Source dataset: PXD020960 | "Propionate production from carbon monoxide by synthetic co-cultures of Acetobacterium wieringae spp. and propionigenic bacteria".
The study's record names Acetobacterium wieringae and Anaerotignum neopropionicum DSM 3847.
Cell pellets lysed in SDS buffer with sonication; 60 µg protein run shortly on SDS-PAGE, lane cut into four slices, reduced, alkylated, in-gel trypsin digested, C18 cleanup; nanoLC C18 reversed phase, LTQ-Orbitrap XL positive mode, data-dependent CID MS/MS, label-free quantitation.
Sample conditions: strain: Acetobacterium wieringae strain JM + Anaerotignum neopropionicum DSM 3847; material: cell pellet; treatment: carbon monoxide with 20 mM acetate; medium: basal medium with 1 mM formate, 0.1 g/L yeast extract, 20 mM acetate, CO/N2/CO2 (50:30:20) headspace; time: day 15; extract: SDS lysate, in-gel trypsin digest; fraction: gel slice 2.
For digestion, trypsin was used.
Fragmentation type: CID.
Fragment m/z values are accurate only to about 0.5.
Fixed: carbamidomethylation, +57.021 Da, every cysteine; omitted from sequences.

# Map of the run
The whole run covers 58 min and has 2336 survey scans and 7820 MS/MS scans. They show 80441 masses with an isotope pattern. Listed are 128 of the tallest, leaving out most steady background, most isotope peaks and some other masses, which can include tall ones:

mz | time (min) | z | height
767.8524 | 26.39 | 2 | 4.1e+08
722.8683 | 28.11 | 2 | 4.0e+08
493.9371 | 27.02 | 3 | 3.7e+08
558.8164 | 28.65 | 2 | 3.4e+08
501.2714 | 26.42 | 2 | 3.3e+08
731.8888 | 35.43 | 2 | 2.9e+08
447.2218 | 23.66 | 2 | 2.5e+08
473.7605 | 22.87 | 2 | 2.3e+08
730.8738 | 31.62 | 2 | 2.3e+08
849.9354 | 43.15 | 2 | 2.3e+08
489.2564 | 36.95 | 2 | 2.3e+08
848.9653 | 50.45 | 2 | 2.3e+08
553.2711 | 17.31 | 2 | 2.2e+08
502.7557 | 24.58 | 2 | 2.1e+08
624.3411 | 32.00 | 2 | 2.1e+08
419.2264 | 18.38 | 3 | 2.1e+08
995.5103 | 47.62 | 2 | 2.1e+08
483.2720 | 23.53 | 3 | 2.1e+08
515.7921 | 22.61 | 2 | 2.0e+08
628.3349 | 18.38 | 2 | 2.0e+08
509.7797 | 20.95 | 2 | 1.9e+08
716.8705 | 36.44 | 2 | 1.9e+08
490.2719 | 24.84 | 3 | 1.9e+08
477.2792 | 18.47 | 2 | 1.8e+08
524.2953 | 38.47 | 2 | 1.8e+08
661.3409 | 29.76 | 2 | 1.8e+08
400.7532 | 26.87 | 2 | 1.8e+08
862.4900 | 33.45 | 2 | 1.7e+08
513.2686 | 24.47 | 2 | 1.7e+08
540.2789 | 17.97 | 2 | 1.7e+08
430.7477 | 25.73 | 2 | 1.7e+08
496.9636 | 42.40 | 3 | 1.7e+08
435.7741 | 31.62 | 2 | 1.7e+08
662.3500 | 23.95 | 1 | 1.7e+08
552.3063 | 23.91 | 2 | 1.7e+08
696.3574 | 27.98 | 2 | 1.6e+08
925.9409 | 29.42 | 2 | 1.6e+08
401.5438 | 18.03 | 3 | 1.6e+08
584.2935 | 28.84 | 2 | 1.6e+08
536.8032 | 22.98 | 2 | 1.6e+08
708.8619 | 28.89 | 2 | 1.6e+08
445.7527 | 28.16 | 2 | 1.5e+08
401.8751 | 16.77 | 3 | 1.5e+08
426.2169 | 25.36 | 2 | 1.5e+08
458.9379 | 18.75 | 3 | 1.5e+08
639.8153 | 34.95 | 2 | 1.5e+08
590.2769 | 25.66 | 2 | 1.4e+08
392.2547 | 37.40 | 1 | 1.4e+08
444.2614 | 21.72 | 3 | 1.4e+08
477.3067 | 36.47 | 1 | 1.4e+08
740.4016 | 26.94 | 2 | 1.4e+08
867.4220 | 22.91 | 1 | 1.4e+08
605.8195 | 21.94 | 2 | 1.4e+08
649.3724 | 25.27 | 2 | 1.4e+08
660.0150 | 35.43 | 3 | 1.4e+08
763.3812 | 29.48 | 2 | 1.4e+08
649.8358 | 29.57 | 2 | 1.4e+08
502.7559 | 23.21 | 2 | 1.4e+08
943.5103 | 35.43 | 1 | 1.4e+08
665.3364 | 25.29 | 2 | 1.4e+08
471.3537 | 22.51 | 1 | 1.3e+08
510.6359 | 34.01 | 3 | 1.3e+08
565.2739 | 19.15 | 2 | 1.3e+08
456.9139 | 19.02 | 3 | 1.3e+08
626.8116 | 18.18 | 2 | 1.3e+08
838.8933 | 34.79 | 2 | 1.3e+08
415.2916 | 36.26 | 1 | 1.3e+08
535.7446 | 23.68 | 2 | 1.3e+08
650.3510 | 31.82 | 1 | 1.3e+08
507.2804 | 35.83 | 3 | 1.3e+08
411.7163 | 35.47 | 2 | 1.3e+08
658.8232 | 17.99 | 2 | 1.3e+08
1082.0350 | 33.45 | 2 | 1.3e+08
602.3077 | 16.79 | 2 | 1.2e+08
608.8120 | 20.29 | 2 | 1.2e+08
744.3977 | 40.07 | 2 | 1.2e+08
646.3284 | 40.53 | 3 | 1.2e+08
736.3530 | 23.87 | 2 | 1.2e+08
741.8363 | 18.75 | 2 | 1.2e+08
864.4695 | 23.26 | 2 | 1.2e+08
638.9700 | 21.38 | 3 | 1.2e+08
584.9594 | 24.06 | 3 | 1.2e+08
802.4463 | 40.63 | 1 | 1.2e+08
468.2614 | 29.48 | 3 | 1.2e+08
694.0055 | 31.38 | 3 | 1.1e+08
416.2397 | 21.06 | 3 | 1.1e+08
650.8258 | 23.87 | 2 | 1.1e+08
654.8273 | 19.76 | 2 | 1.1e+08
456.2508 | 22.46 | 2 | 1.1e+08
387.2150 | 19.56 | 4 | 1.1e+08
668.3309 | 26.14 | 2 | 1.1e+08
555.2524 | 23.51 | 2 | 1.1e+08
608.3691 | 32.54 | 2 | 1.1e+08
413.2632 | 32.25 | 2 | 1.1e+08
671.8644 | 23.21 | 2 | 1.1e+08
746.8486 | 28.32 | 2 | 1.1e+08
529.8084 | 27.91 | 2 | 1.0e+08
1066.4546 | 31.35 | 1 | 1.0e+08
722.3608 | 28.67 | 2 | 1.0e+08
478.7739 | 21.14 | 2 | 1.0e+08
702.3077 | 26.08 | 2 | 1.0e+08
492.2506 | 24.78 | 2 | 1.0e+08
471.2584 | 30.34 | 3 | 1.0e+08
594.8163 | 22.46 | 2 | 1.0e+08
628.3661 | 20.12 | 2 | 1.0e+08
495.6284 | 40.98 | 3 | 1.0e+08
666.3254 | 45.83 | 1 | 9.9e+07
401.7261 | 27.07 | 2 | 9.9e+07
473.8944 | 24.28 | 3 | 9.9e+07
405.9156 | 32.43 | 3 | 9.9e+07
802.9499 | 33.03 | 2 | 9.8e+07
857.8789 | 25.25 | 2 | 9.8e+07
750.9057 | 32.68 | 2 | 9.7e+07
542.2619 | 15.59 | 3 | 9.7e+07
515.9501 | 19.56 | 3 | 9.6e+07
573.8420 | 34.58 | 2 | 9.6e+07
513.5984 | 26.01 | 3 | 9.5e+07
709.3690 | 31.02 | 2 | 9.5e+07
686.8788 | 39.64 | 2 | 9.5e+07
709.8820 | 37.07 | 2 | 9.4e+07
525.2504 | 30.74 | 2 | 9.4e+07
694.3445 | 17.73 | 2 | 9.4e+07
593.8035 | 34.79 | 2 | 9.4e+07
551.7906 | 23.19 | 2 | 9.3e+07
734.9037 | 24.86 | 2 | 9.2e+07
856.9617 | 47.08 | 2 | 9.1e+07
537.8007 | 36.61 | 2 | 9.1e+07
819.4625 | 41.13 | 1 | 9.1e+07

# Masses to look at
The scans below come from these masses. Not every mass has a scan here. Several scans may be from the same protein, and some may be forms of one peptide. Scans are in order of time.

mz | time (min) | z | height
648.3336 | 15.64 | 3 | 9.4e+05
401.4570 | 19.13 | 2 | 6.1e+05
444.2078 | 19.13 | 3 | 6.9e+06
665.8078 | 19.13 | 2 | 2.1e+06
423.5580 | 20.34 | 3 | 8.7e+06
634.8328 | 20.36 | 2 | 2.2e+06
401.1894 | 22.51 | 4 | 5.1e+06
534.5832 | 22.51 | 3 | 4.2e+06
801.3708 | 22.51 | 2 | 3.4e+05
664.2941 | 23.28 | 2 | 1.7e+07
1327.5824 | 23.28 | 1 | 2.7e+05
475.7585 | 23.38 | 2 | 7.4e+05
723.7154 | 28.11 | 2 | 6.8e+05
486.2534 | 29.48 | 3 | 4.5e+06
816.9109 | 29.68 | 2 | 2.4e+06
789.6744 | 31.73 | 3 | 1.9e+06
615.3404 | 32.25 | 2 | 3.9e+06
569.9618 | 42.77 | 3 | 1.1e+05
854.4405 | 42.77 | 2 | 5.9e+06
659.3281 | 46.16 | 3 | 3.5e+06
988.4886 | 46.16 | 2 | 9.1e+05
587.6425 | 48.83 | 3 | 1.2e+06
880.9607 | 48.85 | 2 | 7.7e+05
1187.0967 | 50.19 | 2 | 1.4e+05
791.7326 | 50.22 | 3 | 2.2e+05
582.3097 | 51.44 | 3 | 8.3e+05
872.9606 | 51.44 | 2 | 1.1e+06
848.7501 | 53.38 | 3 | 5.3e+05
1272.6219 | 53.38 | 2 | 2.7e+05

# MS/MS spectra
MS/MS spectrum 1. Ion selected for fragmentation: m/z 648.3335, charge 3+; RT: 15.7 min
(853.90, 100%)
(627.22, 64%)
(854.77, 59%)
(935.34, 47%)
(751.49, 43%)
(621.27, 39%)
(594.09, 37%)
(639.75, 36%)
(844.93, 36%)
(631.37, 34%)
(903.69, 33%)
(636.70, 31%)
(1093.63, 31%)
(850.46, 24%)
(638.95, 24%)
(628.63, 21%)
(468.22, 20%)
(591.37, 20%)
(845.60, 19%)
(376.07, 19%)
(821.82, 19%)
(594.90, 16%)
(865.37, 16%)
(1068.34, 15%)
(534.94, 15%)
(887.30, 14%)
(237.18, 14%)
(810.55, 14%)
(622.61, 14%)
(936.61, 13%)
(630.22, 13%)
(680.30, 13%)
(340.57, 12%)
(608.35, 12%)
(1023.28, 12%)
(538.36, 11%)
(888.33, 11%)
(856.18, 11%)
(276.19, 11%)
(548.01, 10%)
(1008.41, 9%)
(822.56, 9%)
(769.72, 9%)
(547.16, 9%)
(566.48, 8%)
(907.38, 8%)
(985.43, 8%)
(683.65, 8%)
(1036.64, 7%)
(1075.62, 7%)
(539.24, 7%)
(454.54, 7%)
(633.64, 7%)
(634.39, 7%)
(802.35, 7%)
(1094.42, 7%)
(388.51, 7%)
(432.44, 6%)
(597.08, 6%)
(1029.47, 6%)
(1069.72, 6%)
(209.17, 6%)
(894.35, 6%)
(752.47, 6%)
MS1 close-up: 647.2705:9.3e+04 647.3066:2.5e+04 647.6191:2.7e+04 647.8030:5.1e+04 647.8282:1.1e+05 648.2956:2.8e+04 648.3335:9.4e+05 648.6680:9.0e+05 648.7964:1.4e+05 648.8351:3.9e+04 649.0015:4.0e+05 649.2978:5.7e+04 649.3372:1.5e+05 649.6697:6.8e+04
Fragment annotation: 388.51 is y3, 935.34 is y8, 1036.64 is y9, 1093.63 is y10, 547.16 is y10++, 810.55 is y16++, 853.90 is y17++, 903.69 is y18++, 237.18 is b2, 680.30 is b7, 751.49 is b8, 850.46 is b9, 907.38 is b10, 454.54 is b10++, 1008.41 is b11, 627.22 is b13++, 1075.62 is y10-H2O, 538.36 is y10-H2O++, 591.37 is b6-H2O, 209.17 is a2, 752.47 is b8 isotope
What it could be:
* HVSPTSAAVGTPM(+15.99)STDLKK: 99%
Protein: Bifunctional purine biosynthesis protein PurH (purH, A0A136WCX4, Anaerotignum neopropionicum)

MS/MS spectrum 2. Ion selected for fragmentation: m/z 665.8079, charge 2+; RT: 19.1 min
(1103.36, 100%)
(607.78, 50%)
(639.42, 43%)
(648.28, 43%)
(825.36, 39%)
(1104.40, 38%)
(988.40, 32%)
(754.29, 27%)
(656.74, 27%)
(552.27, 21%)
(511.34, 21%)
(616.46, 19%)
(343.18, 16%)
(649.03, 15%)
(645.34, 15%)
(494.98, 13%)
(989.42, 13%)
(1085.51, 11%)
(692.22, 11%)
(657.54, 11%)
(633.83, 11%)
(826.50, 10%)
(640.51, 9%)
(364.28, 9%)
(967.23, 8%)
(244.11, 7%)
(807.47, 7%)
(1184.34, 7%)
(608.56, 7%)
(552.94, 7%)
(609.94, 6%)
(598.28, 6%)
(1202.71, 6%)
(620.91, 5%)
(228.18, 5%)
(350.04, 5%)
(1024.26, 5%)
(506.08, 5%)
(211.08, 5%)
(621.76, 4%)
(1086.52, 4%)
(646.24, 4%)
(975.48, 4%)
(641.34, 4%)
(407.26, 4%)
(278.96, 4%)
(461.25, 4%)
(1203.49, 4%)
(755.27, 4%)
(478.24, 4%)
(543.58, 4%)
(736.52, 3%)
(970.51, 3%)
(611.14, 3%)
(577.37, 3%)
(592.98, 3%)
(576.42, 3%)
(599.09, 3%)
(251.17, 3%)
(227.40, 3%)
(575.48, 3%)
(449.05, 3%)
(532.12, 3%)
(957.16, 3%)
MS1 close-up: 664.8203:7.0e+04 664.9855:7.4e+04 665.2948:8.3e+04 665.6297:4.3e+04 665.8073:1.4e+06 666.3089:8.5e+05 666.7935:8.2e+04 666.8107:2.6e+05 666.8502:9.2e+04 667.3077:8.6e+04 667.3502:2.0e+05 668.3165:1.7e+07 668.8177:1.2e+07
Fragment annotation: 364.28 is y3, 511.34 is y4, 639.42 is y5, 754.29 is y6, 825.36 is y7, 988.40 is y8, 494.98 is y8++, 1103.36 is y9, 552.27 is y9++, 616.46 is y10++, 228.18 is b2, 343.18 is b3, 506.08 is b4, 577.37 is b5, 692.22 is b6, 967.23 is b8, 1024.26 is b9, 1184.34 is b10, 807.47 is y7-H2O, 970.51 is y8-H2O, 1085.51 is y9-H2O, 211.08 is b2-NH3, 478.24 is a4, 656.74 is p-H2O++, 640.51 is y5 isotope, 755.27 is y6 isotope, 826.50 is y7 isotope, 989.42 is y8 isotope, 1104.40 is y9 isotope
What it could be:
* VQDYADKFGCK: 99%
Protein: Glutamate dehydrogenase (gdh, A0A136WBS5, Anaerotignum neopropionicum)

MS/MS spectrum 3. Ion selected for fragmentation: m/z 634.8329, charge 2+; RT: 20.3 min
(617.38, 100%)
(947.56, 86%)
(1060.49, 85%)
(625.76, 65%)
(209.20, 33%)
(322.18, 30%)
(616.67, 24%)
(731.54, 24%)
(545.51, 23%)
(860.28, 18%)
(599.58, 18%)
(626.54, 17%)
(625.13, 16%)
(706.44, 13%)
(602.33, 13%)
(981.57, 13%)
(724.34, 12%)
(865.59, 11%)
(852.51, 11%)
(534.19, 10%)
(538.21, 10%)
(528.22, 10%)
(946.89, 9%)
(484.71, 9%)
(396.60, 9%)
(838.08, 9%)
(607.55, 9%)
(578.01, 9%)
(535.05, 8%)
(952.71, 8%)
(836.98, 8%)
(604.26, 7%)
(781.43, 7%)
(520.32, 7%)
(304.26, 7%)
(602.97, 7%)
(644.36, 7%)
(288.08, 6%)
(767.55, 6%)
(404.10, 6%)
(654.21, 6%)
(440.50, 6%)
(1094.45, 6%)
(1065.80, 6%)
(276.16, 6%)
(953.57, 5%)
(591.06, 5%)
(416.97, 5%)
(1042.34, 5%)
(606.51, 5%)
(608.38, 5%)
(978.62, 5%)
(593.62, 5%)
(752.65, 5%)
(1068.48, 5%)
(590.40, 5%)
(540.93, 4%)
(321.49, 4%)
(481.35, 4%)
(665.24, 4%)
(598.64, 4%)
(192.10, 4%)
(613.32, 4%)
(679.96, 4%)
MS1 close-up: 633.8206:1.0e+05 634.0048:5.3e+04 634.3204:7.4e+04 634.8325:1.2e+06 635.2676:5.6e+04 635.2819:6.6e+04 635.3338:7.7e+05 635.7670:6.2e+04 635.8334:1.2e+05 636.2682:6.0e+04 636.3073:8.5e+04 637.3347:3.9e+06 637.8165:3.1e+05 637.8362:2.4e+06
Fragment annotation: 288.08 is y2, 545.51 is y5, 644.36 is y6, 731.54 is y7, 860.28 is y8, 947.56 is y9, 1060.49 is y10, 599.58 is y11++, 209.20 is b2, 322.18 is b3, 538.21 is b5, 724.34 is b7, 781.43 is b8, 852.51 is b9, 981.57 is b10, 1094.45 is b11, 528.22 is y5-NH3, 304.26 is b3-H2O, 520.32 is b5-H2O, 706.44 is b7-H2O, 625.76 is p-H2O++
What it could be:
* AHLSESVGAELR: 99%
Protein: Ketol-acid reductoisomerase (NADP(+)) (ilvC, A0A136WBH6, Anaerotignum neopropionicum)

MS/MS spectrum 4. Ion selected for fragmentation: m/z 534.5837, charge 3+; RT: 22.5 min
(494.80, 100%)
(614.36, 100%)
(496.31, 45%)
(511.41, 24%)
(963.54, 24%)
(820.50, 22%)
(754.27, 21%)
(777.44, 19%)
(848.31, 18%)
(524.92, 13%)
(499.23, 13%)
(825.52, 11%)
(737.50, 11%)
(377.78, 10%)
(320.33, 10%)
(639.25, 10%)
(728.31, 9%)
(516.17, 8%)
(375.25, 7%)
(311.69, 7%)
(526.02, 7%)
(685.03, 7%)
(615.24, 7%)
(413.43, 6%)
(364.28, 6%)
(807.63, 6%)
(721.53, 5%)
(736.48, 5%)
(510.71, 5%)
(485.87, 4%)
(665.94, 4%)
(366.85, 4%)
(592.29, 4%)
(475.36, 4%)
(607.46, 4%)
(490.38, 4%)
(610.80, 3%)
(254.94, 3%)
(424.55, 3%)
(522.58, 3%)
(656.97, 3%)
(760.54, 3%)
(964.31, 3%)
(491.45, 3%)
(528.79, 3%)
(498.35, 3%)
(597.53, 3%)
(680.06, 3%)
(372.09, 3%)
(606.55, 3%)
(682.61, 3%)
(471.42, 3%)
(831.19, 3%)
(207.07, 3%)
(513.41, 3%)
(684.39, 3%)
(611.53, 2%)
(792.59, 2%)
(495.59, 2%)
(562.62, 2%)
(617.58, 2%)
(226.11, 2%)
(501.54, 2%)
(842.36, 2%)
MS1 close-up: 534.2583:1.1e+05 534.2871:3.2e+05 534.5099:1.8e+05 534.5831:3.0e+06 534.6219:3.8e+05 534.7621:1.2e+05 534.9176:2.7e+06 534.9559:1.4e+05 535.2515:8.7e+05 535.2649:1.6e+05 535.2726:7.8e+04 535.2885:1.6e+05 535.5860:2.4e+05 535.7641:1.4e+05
Compared with scan 2, this peptide measures about 271.13 Da heavier. Shared peaks include that scan's y3, y4, y6, y7 and y8++. Shifted by that mass: that scan's b2 to 499.23 (b4 here), b3 to 614.36 (b5 here), b4 to 777.44 (b6 here), b5 to 848.31 (b7 here), b6 to 963.54 (b8 here).
Fragment annotation: 364.28 is y3, 511.41 is y4, 320.33 is y5++, 754.27 is y6, 377.78 is y6++, 825.52 is y7, 413.43 is y7++, 494.80 is y8++, 665.94 is y11++, 496.31 is y12+++, 499.23 is b4, 614.36 is b5, 777.44 is b6, 848.31 is b7, 963.54 is b8, 728.31 is b12++, 737.50 is y6-NH3, 639.25 is y5 or b11-H2O++, 615.24 is b5 isotope
What it could be:
* DRVQDYADKFGCK: 99%
Protein: Glutamate dehydrogenase (gdh, A0A136WBS5, Anaerotignum neopropionicum)

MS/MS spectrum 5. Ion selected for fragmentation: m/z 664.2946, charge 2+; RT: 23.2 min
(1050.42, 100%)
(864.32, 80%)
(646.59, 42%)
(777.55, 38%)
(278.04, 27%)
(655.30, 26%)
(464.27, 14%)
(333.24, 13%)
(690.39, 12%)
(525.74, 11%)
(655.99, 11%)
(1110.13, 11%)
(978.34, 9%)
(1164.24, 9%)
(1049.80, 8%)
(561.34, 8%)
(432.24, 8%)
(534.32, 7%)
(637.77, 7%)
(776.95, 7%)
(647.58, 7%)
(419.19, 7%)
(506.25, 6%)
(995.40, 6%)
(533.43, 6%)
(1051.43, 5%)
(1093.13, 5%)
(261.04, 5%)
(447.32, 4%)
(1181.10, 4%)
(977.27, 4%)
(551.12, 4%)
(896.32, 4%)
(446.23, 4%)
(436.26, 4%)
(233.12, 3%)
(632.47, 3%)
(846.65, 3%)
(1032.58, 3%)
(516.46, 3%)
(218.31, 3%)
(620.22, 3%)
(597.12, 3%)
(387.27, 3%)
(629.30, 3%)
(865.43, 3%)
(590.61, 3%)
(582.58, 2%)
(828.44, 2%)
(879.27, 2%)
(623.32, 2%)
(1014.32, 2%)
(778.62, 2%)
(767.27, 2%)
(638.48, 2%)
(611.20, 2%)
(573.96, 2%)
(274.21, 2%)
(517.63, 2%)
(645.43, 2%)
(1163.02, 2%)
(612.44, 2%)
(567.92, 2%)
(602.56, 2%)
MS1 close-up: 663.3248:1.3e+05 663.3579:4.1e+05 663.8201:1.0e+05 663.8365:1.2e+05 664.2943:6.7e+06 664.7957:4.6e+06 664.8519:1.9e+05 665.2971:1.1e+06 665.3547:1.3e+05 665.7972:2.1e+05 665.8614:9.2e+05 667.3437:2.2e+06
Fragment annotation: 218.31 is y2, 333.24 is y3, 432.24 is y4, 561.34 is y5, 690.39 is y6, 777.55 is y7, 864.32 is y8, 1050.42 is y9, 525.74 is y9++, 278.04 is b2, 464.27 is b3, 551.12 is b4, 767.27 is b6, 896.32 is b7, 995.40 is b8, 1110.13 is b9, 1032.58 is y9-H2O, 261.04 is b2-NH3, 446.23 is b3-H2O, 447.32 is b3-NH3, 534.32 is b4-NH3, 620.22 is b5-H2O, 879.27 is b7-NH3, 977.27 is b8-H2O, 978.34 is b8-NH3, 436.26 is a3, 1164.24 is y10 or b10-NH3, 655.30 is p-H2O++, 778.62 is y7 isotope, 865.43 is y8 isotope, 1051.43 is y9 isotope
What it could be:
* YNWSSEEVDAK: 99%
Protein: Glutamate dehydrogenase (gdh, A0A136WBS5, Anaerotignum neopropionicum)

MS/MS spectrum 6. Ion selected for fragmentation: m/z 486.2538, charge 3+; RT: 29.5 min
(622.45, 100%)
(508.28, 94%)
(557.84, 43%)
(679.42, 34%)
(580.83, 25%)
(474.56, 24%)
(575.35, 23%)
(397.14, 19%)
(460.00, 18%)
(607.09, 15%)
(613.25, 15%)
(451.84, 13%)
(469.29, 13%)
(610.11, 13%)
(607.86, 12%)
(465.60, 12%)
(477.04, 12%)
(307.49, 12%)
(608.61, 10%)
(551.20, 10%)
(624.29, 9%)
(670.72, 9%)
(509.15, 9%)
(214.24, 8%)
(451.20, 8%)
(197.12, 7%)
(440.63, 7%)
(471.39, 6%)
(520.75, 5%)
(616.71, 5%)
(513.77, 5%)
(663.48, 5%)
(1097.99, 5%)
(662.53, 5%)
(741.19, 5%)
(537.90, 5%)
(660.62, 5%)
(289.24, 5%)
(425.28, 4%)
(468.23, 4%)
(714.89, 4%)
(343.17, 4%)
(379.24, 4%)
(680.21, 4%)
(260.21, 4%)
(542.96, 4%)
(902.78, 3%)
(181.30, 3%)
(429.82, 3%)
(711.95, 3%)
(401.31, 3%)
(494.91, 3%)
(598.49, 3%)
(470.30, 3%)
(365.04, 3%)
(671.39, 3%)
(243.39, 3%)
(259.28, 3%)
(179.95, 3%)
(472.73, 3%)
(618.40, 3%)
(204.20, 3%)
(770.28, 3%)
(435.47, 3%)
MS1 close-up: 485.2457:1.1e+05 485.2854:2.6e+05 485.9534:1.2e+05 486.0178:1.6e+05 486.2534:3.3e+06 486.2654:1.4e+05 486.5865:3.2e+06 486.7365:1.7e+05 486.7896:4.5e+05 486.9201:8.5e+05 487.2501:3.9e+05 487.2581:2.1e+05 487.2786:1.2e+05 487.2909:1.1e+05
Fragment annotation: 379.24 is y3, 551.20 is y5, 401.31 is y7++, 451.84 is y8++, 508.28 is y9++, 557.84 is y10++, 622.45 is y11++, 679.42 is y12++, 214.24 is b2, 343.17 is b3, 397.14 is b7++, 260.21 is y2-H2O, 613.25 is y11-H2O++, 197.12 is b2-NH3, 425.28 is b4-NH3
What it could be:
* VNEVLTHLGDTMK: 99%
Protein: Glutamate dehydrogenase (gdh, A0A136WBS5, Anaerotignum neopropionicum)

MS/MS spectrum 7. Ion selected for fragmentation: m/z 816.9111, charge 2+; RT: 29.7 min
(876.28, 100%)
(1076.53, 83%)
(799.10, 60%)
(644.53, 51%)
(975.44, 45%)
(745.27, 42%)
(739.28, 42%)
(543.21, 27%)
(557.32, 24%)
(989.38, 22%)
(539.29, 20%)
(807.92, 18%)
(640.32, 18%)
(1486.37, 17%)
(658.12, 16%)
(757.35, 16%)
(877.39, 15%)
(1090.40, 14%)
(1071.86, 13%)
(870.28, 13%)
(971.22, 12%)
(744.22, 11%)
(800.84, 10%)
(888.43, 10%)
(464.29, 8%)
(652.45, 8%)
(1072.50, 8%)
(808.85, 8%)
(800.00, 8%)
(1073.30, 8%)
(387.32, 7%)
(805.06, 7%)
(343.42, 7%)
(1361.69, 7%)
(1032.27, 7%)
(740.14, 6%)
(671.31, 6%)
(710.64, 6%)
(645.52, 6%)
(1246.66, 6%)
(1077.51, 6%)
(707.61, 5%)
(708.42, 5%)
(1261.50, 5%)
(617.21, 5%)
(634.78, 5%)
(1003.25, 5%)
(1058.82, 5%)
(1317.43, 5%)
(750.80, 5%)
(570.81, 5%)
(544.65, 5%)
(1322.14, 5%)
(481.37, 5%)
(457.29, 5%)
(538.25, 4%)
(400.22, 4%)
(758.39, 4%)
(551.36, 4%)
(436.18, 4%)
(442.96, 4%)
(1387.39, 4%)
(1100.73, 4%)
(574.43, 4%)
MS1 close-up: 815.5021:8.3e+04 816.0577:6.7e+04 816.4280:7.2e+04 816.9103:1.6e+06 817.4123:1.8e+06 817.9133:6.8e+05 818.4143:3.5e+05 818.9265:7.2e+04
Fragment annotation: 543.21 is y5, 644.53 is y6, 745.27 is y7, 876.28 is y8, 975.44 is y9, 1076.53 is y10, 1246.66 is y12, 1361.69 is y13, 557.32 is b6, 658.12 is b7, 757.35 is b8, 888.43 is b9, 989.38 is b10, 1090.40 is b11, 1387.39 is b14, 640.32 is b7-H2O, 739.28 is b8-H2O, 870.28 is b9-H2O, 971.22 is b10-H2O, 1072.50 is b11-H2O, 807.92 is p-H2O++, 645.52 is y6 isotope, 740.14 is b8-H2O isotope, 758.39 is b8 isotope, 877.39 is y8 isotope, 1077.51 is y10 isotope
What it could be:
* AEADGLTVMTTPEAVK: 99%
Protein: Ketol-acid reductoisomerase (NADP(+)) (ilvC, A0A136WBH6, Anaerotignum neopropionicum)

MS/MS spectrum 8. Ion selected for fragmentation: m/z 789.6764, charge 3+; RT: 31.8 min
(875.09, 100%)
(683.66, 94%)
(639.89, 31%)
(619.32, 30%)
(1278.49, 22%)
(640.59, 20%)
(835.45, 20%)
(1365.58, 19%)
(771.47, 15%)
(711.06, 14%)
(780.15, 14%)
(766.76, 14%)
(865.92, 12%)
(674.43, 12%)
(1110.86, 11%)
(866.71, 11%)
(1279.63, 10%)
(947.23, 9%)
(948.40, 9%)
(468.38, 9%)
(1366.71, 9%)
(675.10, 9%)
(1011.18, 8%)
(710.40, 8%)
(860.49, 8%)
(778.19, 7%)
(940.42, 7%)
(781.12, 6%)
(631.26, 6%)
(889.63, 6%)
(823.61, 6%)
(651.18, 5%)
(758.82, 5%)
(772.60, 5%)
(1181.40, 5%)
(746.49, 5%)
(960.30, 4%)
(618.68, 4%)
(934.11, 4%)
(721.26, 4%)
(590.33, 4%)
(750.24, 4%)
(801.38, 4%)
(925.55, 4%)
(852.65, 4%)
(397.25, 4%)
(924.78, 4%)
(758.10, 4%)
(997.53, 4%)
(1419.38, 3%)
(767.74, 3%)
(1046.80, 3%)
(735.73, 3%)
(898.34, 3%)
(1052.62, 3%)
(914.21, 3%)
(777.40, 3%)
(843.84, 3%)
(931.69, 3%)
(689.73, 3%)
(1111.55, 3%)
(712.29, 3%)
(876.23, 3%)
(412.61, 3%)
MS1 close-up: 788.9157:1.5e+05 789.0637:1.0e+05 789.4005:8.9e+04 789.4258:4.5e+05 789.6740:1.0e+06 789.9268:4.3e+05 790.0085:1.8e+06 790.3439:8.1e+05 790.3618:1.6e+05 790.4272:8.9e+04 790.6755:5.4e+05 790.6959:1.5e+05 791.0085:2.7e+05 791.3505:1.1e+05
Fragment annotation: 590.33 is y5, 721.26 is y6, 835.45 is y7, 711.06 is y12++, 746.49 is y13++, 875.09 is y15++, 940.42 is y16++, 619.32 is b5, 710.40 is b12++, 766.76 is b13++, 889.63 is b15++, 1110.86 is b19++, 865.92 is y15-H2O++, 947.23 is b16++ or b8
What it could be:
* VDICMPCATQNEINMDEAQK: 90%
Protein: Glutamate dehydrogenase (gdh, A0A136WBS5, Anaerotignum neopropionicum)

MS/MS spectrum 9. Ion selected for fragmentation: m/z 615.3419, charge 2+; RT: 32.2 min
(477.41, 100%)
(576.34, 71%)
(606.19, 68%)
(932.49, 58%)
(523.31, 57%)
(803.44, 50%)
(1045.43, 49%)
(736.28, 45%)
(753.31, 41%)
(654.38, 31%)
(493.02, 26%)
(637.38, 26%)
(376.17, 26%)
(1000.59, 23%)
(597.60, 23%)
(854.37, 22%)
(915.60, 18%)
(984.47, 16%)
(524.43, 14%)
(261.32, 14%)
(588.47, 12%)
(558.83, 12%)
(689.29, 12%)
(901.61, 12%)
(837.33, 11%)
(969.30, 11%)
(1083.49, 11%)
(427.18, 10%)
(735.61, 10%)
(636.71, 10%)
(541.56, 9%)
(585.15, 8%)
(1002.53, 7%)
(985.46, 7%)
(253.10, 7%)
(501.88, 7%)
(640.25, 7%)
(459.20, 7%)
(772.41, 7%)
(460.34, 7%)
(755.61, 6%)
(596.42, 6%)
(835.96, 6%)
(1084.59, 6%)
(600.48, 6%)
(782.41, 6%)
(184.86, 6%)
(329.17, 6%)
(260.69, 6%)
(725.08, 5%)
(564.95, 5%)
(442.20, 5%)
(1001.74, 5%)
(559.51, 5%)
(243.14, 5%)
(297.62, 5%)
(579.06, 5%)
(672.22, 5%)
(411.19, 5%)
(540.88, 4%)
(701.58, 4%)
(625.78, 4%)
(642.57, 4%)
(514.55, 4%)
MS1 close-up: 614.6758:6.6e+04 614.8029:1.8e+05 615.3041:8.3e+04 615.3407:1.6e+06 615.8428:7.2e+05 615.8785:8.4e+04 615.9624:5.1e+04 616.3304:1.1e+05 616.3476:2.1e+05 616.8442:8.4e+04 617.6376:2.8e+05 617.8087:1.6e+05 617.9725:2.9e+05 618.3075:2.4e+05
Fragment annotation: 261.32 is y2, 376.17 is y3, 477.41 is y4, 576.34 is y5, 689.29 is y6, 803.44 is y7, 932.49 is y8, 1045.43 is y9, 427.18 is b4, 654.38 is b6, 753.31 is b7, 854.37 is b8, 969.30 is b9, 1083.49 is b10, 243.14 is y2-H2O, 459.20 is y4-H2O, 637.38 is b6-NH3, 735.61 is b7-H2O, 837.33 is b8-NH3, 523.31 is y9++ or b5-H2O, 606.19 is p-H2O++, 1084.59 is b10 isotope
What it could be:
* ALLENIVTDNK: 99%
Protein: Bifunctional purine biosynthesis protein PurH (purH, A0A136WCX4, Anaerotignum neopropionicum)

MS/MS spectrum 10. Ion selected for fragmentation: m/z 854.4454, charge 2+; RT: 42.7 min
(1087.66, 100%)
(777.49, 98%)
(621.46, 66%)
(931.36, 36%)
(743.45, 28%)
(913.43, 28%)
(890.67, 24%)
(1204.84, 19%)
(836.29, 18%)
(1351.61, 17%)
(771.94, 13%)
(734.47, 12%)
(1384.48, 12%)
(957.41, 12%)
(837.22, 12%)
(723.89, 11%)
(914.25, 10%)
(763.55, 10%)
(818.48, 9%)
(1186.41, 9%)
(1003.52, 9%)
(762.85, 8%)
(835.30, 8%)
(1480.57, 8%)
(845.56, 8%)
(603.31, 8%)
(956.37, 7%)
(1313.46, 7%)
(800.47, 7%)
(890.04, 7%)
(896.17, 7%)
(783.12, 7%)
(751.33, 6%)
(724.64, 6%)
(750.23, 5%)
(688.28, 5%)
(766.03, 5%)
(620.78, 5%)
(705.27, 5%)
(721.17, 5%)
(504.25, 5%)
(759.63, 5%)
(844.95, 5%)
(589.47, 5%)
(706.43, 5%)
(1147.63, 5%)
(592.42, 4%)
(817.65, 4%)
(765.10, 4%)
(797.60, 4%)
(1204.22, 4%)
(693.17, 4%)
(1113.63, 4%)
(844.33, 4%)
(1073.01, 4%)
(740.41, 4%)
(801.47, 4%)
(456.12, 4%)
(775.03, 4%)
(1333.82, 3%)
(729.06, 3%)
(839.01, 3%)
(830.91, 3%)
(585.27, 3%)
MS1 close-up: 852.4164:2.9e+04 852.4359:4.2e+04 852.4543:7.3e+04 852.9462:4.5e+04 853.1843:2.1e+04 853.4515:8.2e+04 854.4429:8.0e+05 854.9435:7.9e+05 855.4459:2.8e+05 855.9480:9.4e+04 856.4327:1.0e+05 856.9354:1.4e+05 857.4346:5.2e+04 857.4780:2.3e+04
Fragment annotation: 621.46 is y6, 777.49 is y7, 890.67 is y8, 1003.52 is y9, 1147.63 is y11, 1204.84 is y12, 1351.61 is y13, 1480.57 is y14, 797.60 is y15++, 504.25 is b4, 705.27 is b7, 818.48 is b8, 931.36 is b9, 1087.66 is b10, 743.45 is b14++, 771.94 is b15++, 1333.82 is y13-H2O, 688.28 is b7-NH3, 800.47 is b8-H2O, 913.43 is b9-H2O, 845.56 is p-H2O++, 914.25 is b9-H2O isotope
What it could be:
* NLEFGGSLIRPEATGF: 99%
Protein: Glutamate dehydrogenase (gdh, A0A136WBS5, Anaerotignum neopropionicum)

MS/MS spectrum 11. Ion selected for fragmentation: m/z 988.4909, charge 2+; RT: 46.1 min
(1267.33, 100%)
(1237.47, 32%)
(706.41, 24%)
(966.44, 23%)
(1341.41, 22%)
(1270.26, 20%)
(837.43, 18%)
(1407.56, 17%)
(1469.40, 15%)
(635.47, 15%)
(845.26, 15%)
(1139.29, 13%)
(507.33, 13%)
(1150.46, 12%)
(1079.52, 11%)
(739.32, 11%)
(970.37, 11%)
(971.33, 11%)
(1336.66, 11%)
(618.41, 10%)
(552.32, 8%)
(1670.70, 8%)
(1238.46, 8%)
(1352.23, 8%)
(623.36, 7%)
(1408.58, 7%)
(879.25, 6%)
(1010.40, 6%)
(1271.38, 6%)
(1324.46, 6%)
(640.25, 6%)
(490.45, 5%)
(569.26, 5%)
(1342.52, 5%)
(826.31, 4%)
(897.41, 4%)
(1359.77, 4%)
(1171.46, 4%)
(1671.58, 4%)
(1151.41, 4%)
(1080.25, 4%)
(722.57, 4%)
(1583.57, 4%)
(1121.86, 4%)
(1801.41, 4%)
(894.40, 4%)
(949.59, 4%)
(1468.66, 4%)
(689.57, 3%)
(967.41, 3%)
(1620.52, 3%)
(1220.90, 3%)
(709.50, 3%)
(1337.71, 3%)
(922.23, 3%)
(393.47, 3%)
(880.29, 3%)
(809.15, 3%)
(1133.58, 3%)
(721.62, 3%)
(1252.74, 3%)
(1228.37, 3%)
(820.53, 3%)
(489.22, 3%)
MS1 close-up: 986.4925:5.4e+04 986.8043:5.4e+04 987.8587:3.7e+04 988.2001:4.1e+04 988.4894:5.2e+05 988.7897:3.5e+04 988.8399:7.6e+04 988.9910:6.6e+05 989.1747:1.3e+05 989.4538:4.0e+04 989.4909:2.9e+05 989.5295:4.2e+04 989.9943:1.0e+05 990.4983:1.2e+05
Fragment annotation: 507.33 is y4, 635.47 is y5, 706.41 is y6, 837.43 is y7, 966.44 is y8, 1079.52 is y9, 1150.46 is y10, 1237.47 is y11, 1336.66 is y12, 1407.56 is y13, 1620.52 is y16, 569.26 is b7, 640.25 is b8, 739.32 is b9, 826.31 is b10, 897.41 is b11, 1010.40 is b12, 1139.29 is b13, 1341.41 is b15, 1469.40 is b16, 1583.57 is b17, 1670.70 is b18, 489.22 is y4-H2O, 1133.58 is y10-NH3, 552.32 is b7-NH3, 623.36 is b8-NH3, 879.25 is b11-H2O, 1252.74 is b14-H2O, 1324.46 is b15-NH3, 967.41 is y8 isotope, 1151.41 is y10 isotope, 1238.46 is y11 isotope, 1337.71 is y12 isotope, 1342.52 is b15 isotope, 1408.58 is y13 isotope, 1671.58 is b18 isotope
What it could be:
* AVNAGGVAVSALEMAQNSMR: 99%
Protein: Glutamate dehydrogenase (gdh, A0A136WBS5, Anaerotignum neopropionicum)

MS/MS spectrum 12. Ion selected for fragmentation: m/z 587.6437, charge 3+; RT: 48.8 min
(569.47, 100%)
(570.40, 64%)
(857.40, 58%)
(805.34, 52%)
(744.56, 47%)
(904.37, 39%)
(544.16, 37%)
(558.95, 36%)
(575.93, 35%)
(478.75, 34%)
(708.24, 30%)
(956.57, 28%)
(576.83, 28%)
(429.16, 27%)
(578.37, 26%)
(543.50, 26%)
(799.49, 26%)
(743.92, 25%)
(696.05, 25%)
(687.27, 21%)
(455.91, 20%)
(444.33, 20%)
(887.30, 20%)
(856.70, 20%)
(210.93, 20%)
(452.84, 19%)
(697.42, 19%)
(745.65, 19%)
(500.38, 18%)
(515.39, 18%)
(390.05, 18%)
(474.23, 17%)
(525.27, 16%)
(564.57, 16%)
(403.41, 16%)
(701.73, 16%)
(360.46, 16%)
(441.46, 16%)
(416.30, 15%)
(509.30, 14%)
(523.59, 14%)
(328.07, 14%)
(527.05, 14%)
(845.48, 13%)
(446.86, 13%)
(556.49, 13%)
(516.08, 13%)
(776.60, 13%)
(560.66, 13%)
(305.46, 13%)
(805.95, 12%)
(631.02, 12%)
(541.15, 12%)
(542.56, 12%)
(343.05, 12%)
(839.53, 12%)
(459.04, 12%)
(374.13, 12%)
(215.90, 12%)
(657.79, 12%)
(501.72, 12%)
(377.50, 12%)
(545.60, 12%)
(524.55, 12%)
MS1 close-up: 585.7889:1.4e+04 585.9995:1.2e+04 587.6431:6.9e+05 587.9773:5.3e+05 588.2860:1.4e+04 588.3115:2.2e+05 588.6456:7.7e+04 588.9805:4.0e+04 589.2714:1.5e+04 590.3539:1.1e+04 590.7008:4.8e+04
Fragment annotation: 805.34 is y7, 904.37 is y8, 452.84 is y8++, 509.30 is y9++, 696.05 is y12++, 845.48 is y15++, 744.56 is b7, 857.40 is b8, 956.57 is b9, 478.75 is b9++, 657.79 is b12++, 708.24 is b13++, 429.16 is b8++ or y4-H2O, 745.65 is b7 isotope
What it could be:
* AADIIM(+15.99)ILVNDETQAK: 99%
Protein: Ketol-acid reductoisomerase (NADP(+)) (ilvC, A0A136WBH6, Anaerotignum neopropionicum)

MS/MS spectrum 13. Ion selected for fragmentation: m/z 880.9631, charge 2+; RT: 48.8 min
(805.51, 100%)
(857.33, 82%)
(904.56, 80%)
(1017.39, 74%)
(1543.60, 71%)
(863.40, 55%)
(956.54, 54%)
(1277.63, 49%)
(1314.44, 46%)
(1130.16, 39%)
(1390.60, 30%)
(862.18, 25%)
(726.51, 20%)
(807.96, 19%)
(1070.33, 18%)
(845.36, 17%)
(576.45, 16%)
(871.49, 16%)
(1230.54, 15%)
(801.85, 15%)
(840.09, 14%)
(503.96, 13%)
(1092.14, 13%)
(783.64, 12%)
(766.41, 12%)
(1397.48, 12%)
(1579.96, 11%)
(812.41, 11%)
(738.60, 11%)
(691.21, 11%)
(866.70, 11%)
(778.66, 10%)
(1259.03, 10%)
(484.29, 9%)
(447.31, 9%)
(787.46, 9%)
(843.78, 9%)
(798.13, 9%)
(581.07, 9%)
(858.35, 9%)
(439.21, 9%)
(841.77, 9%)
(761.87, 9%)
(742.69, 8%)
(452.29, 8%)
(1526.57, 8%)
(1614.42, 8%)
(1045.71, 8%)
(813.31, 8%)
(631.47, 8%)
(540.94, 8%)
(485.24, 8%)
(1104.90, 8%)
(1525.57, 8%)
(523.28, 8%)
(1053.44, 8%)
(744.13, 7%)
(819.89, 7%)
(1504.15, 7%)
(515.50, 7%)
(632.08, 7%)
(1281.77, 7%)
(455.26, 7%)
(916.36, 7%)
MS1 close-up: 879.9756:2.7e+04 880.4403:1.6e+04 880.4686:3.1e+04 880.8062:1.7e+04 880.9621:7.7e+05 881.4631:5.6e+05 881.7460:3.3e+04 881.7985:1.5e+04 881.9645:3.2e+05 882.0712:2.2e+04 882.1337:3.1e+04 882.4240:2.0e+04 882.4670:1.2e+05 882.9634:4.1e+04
Same neutral mass as scan 12, at another charge and at about the same time. The peaks in common include that scan's b7, b8, b9, y7, y8 and y15++.
Fragment annotation: 447.31 is y4, 691.21 is y6, 805.51 is y7, 904.56 is y8, 1017.39 is y9, 1130.16 is y10, 1277.63 is y11, 1390.60 is y12, 845.36 is y15++, 484.29 is b5, 744.13 is b7, 857.33 is b8, 956.54 is b9, 1070.33 is b10, 1314.44 is b12, 1543.60 is b14, 1053.44 is b10-NH3, 1397.48 is b13-H2O, 1525.57 is b14-H2O, 1526.57 is b14-NH3, 858.35 is b8 isotope
What it could be:
* AADIIM(+15.99)ILVNDETQAK: 99%
Protein: Ketol-acid reductoisomerase (NADP(+)) (ilvC, A0A136WBH6, Anaerotignum neopropionicum)

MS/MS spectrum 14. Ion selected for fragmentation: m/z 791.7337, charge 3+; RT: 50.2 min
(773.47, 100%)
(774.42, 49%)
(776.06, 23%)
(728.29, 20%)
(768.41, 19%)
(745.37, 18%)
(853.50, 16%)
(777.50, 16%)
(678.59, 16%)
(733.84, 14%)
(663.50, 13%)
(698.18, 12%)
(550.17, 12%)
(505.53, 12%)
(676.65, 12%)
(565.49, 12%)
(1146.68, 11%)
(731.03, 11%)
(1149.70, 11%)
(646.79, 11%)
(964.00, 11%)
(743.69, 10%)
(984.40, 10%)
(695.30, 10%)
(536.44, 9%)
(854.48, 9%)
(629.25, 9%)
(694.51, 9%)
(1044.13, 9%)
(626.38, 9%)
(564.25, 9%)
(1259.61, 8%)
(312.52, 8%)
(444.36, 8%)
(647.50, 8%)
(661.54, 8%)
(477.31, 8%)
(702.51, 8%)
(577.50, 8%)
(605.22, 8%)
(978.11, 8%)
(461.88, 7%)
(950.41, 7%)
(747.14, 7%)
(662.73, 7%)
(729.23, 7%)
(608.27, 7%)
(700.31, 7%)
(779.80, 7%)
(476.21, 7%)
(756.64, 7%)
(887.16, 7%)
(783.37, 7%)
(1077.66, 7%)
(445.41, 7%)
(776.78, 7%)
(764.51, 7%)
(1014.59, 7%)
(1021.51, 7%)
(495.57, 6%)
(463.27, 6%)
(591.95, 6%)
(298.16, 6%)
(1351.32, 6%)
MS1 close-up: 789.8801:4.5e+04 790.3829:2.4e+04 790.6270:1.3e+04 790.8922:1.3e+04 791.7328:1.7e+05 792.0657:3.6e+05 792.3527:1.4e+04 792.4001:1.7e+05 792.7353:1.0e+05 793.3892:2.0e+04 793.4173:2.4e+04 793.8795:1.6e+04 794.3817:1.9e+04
Fragment annotation: 663.50 is y6, 646.79 is y12++, 695.30 is y13++, 984.40 is b8, 591.95 is b10++, 1021.51 is b18++, 853.50 is b7 or y16++
What it could be:
* YYIEVANMPTTNEALAFIQGK: 90%
Protein: Glutamate dehydrogenase (gdh, A0A136WBS5, Anaerotignum neopropionicum)

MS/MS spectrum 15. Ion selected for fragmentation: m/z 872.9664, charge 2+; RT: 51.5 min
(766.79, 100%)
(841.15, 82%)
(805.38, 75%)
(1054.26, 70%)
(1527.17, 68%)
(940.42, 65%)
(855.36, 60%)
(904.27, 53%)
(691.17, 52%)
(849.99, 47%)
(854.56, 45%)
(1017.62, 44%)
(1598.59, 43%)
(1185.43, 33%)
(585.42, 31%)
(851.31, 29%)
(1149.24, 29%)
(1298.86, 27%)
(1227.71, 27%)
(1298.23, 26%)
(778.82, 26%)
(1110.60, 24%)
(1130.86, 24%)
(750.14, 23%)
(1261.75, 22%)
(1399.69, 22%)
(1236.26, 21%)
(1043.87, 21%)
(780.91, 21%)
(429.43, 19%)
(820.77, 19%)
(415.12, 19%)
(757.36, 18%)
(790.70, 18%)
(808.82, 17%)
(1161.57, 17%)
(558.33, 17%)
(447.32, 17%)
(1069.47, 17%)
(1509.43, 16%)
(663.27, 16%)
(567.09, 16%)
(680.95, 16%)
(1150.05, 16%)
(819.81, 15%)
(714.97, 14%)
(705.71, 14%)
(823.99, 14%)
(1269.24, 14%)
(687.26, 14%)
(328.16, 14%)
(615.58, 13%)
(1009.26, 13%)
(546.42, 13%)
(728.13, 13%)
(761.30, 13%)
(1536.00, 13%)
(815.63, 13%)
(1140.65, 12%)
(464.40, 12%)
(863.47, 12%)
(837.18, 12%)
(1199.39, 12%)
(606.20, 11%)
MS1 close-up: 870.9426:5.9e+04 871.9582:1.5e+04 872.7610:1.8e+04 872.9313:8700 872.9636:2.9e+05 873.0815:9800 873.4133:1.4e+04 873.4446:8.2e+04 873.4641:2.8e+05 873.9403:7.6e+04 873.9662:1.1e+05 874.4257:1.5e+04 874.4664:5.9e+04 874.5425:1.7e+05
Compared with scan 12, this peptide measures about 15.99 Da lighter. Recurring here: that scan's y7 and y8. Shifted by that mass: scan 12's b7 to 728.13, b8 to 841.15, b9 to 940.42.
Fragment annotation: 447.32 is y4, 691.17 is y6, 805.38 is y7, 904.27 is y8, 1017.62 is y9, 1261.75 is y11, 728.13 is b7, 841.15 is b8, 940.42 is b9, 1054.26 is b10, 1399.69 is b13, 1598.59 is b15, 328.16 is y3-H2O
What it could be:
* AADIIMILVNDETQAK: 99%
Protein: Ketol-acid reductoisomerase (NADP(+)) (ilvC, A0A136WBH6, Anaerotignum neopropionicum)

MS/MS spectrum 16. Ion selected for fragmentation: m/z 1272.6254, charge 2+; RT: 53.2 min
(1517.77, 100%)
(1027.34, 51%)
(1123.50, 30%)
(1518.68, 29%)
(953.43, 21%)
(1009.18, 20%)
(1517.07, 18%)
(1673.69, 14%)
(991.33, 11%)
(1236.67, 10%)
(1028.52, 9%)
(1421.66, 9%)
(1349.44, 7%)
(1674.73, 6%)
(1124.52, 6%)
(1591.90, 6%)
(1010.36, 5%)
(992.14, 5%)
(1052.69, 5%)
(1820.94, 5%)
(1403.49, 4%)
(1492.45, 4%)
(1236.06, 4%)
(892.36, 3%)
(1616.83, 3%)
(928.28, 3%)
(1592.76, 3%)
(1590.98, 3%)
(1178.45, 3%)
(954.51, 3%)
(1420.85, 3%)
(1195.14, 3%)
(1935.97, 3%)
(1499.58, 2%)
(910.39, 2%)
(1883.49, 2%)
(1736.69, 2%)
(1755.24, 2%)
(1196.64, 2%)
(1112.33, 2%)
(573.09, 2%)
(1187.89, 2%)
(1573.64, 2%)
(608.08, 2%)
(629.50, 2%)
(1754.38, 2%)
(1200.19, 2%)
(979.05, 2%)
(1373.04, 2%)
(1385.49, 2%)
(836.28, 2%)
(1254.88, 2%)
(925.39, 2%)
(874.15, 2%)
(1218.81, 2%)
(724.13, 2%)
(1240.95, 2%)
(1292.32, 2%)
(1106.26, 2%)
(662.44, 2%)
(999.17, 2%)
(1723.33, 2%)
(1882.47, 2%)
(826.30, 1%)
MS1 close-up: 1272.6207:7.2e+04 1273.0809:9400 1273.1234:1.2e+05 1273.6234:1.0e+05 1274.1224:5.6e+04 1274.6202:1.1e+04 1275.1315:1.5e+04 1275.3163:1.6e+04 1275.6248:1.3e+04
Fragment annotation: 953.43 is y9, 1052.69 is y10, 1123.50 is y11, 1236.67 is y12, 1420.85 is y14, 1517.77 is y15, 1616.83 is y16, 1673.69 is y17, 1820.94 is y18, 1935.97 is y19, 928.28 is b8, 1027.34 is b9, 1421.66 is b13, 1591.90 is b15, 910.39 is b8-H2O, 1009.18 is b9-H2O, 1178.45 is b11-NH3, 1573.64 is b15-H2O, 1736.69 is b16-H2O, 954.51 is y9 isotope, 1028.52 is b9 isotope, 1518.68 is y15 isotope, 1592.76 is b15 isotope, 1674.73 is y17 isotope
What it could be:
* STYQEDFGVPALIAVYQDASGNAK: 99%
Protein: Ketol-acid reductoisomerase (NADP(+)) (ilvC, A0A136WBH6, Anaerotignum neopropionicum)

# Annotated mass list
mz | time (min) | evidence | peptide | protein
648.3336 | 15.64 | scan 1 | HVSPTSAAVGTPM(+15.99)STDLKK | purH
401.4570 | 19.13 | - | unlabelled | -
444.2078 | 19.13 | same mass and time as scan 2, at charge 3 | VQDYADKFGCK | gdh
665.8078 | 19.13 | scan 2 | VQDYADKFGCK | gdh
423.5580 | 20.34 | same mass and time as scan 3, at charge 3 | AHLSESVGAELR | ilvC
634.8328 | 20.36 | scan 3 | AHLSESVGAELR | ilvC
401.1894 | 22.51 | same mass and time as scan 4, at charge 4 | DRVQDYADKFGCK | gdh
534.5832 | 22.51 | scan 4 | DRVQDYADKFGCK | gdh
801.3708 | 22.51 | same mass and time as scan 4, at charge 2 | DRVQDYADKFGCK | gdh
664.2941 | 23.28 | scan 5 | YNWSSEEVDAK | gdh
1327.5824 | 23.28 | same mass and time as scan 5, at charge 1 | YNWSSEEVDAK | gdh
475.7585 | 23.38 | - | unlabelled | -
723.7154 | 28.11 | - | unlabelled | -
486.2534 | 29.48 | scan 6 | VNEVLTHLGDTMK | gdh
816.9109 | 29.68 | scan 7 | AEADGLTVMTTPEAVK | ilvC
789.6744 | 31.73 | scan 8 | VDICMPCATQNEINMDEAQK | gdh
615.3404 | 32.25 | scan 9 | ALLENIVTDNK | purH
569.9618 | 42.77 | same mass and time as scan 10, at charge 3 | NLEFGGSLIRPEATGF | gdh
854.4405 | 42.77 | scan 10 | NLEFGGSLIRPEATGF | gdh
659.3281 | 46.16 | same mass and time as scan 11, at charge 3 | AVNAGGVAVSALEMAQNSMR | gdh
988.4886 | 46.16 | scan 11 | AVNAGGVAVSALEMAQNSMR | gdh
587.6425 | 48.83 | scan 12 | AADIIM(+15.99)ILVNDETQAK | ilvC
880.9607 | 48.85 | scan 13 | AADIIM(+15.99)ILVNDETQAK | ilvC
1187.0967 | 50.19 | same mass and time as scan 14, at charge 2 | YYIEVANMPTTNEALAFIQGK | gdh
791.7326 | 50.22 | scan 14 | YYIEVANMPTTNEALAFIQGK | gdh
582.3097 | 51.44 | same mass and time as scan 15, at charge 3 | AADIIMILVNDETQAK | ilvC
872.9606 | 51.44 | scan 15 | AADIIMILVNDETQAK | ilvC
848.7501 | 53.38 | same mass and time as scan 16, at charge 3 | STYQEDFGVPALIAVYQDASGNAK | ilvC
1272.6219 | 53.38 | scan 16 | STYQEDFGVPALIAVYQDASGNAK | ilvC

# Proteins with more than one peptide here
- Scans 1 and 9: 2 peptides of Bifunctional purine biosynthesis protein PurH (purH, A0A136WCX4, Anaerotignum neopropionicum). These scans cover residues 68-86 and 200-210 of its 394 residues.
- Scans 2, 4, 5, 6, 8, 10, 11 and 14: 8 peptides of Glutamate dehydrogenase (gdh, A0A136WBS5, Anaerotignum neopropionicum). These scans cover residues 197-212, 218-230, 291-303, 315-334, 342-362 and 371-401 of its 448 residues.
- Scans 3, 7, 12, 13, 15 and 16: 4 peptides of Ketol-acid reductoisomerase (NADP(+)) (ilvC, A0A136WBH6, Anaerotignum neopropionicum). These scans cover residues 57-88, 139-162 and 311-322 of its 328 residues.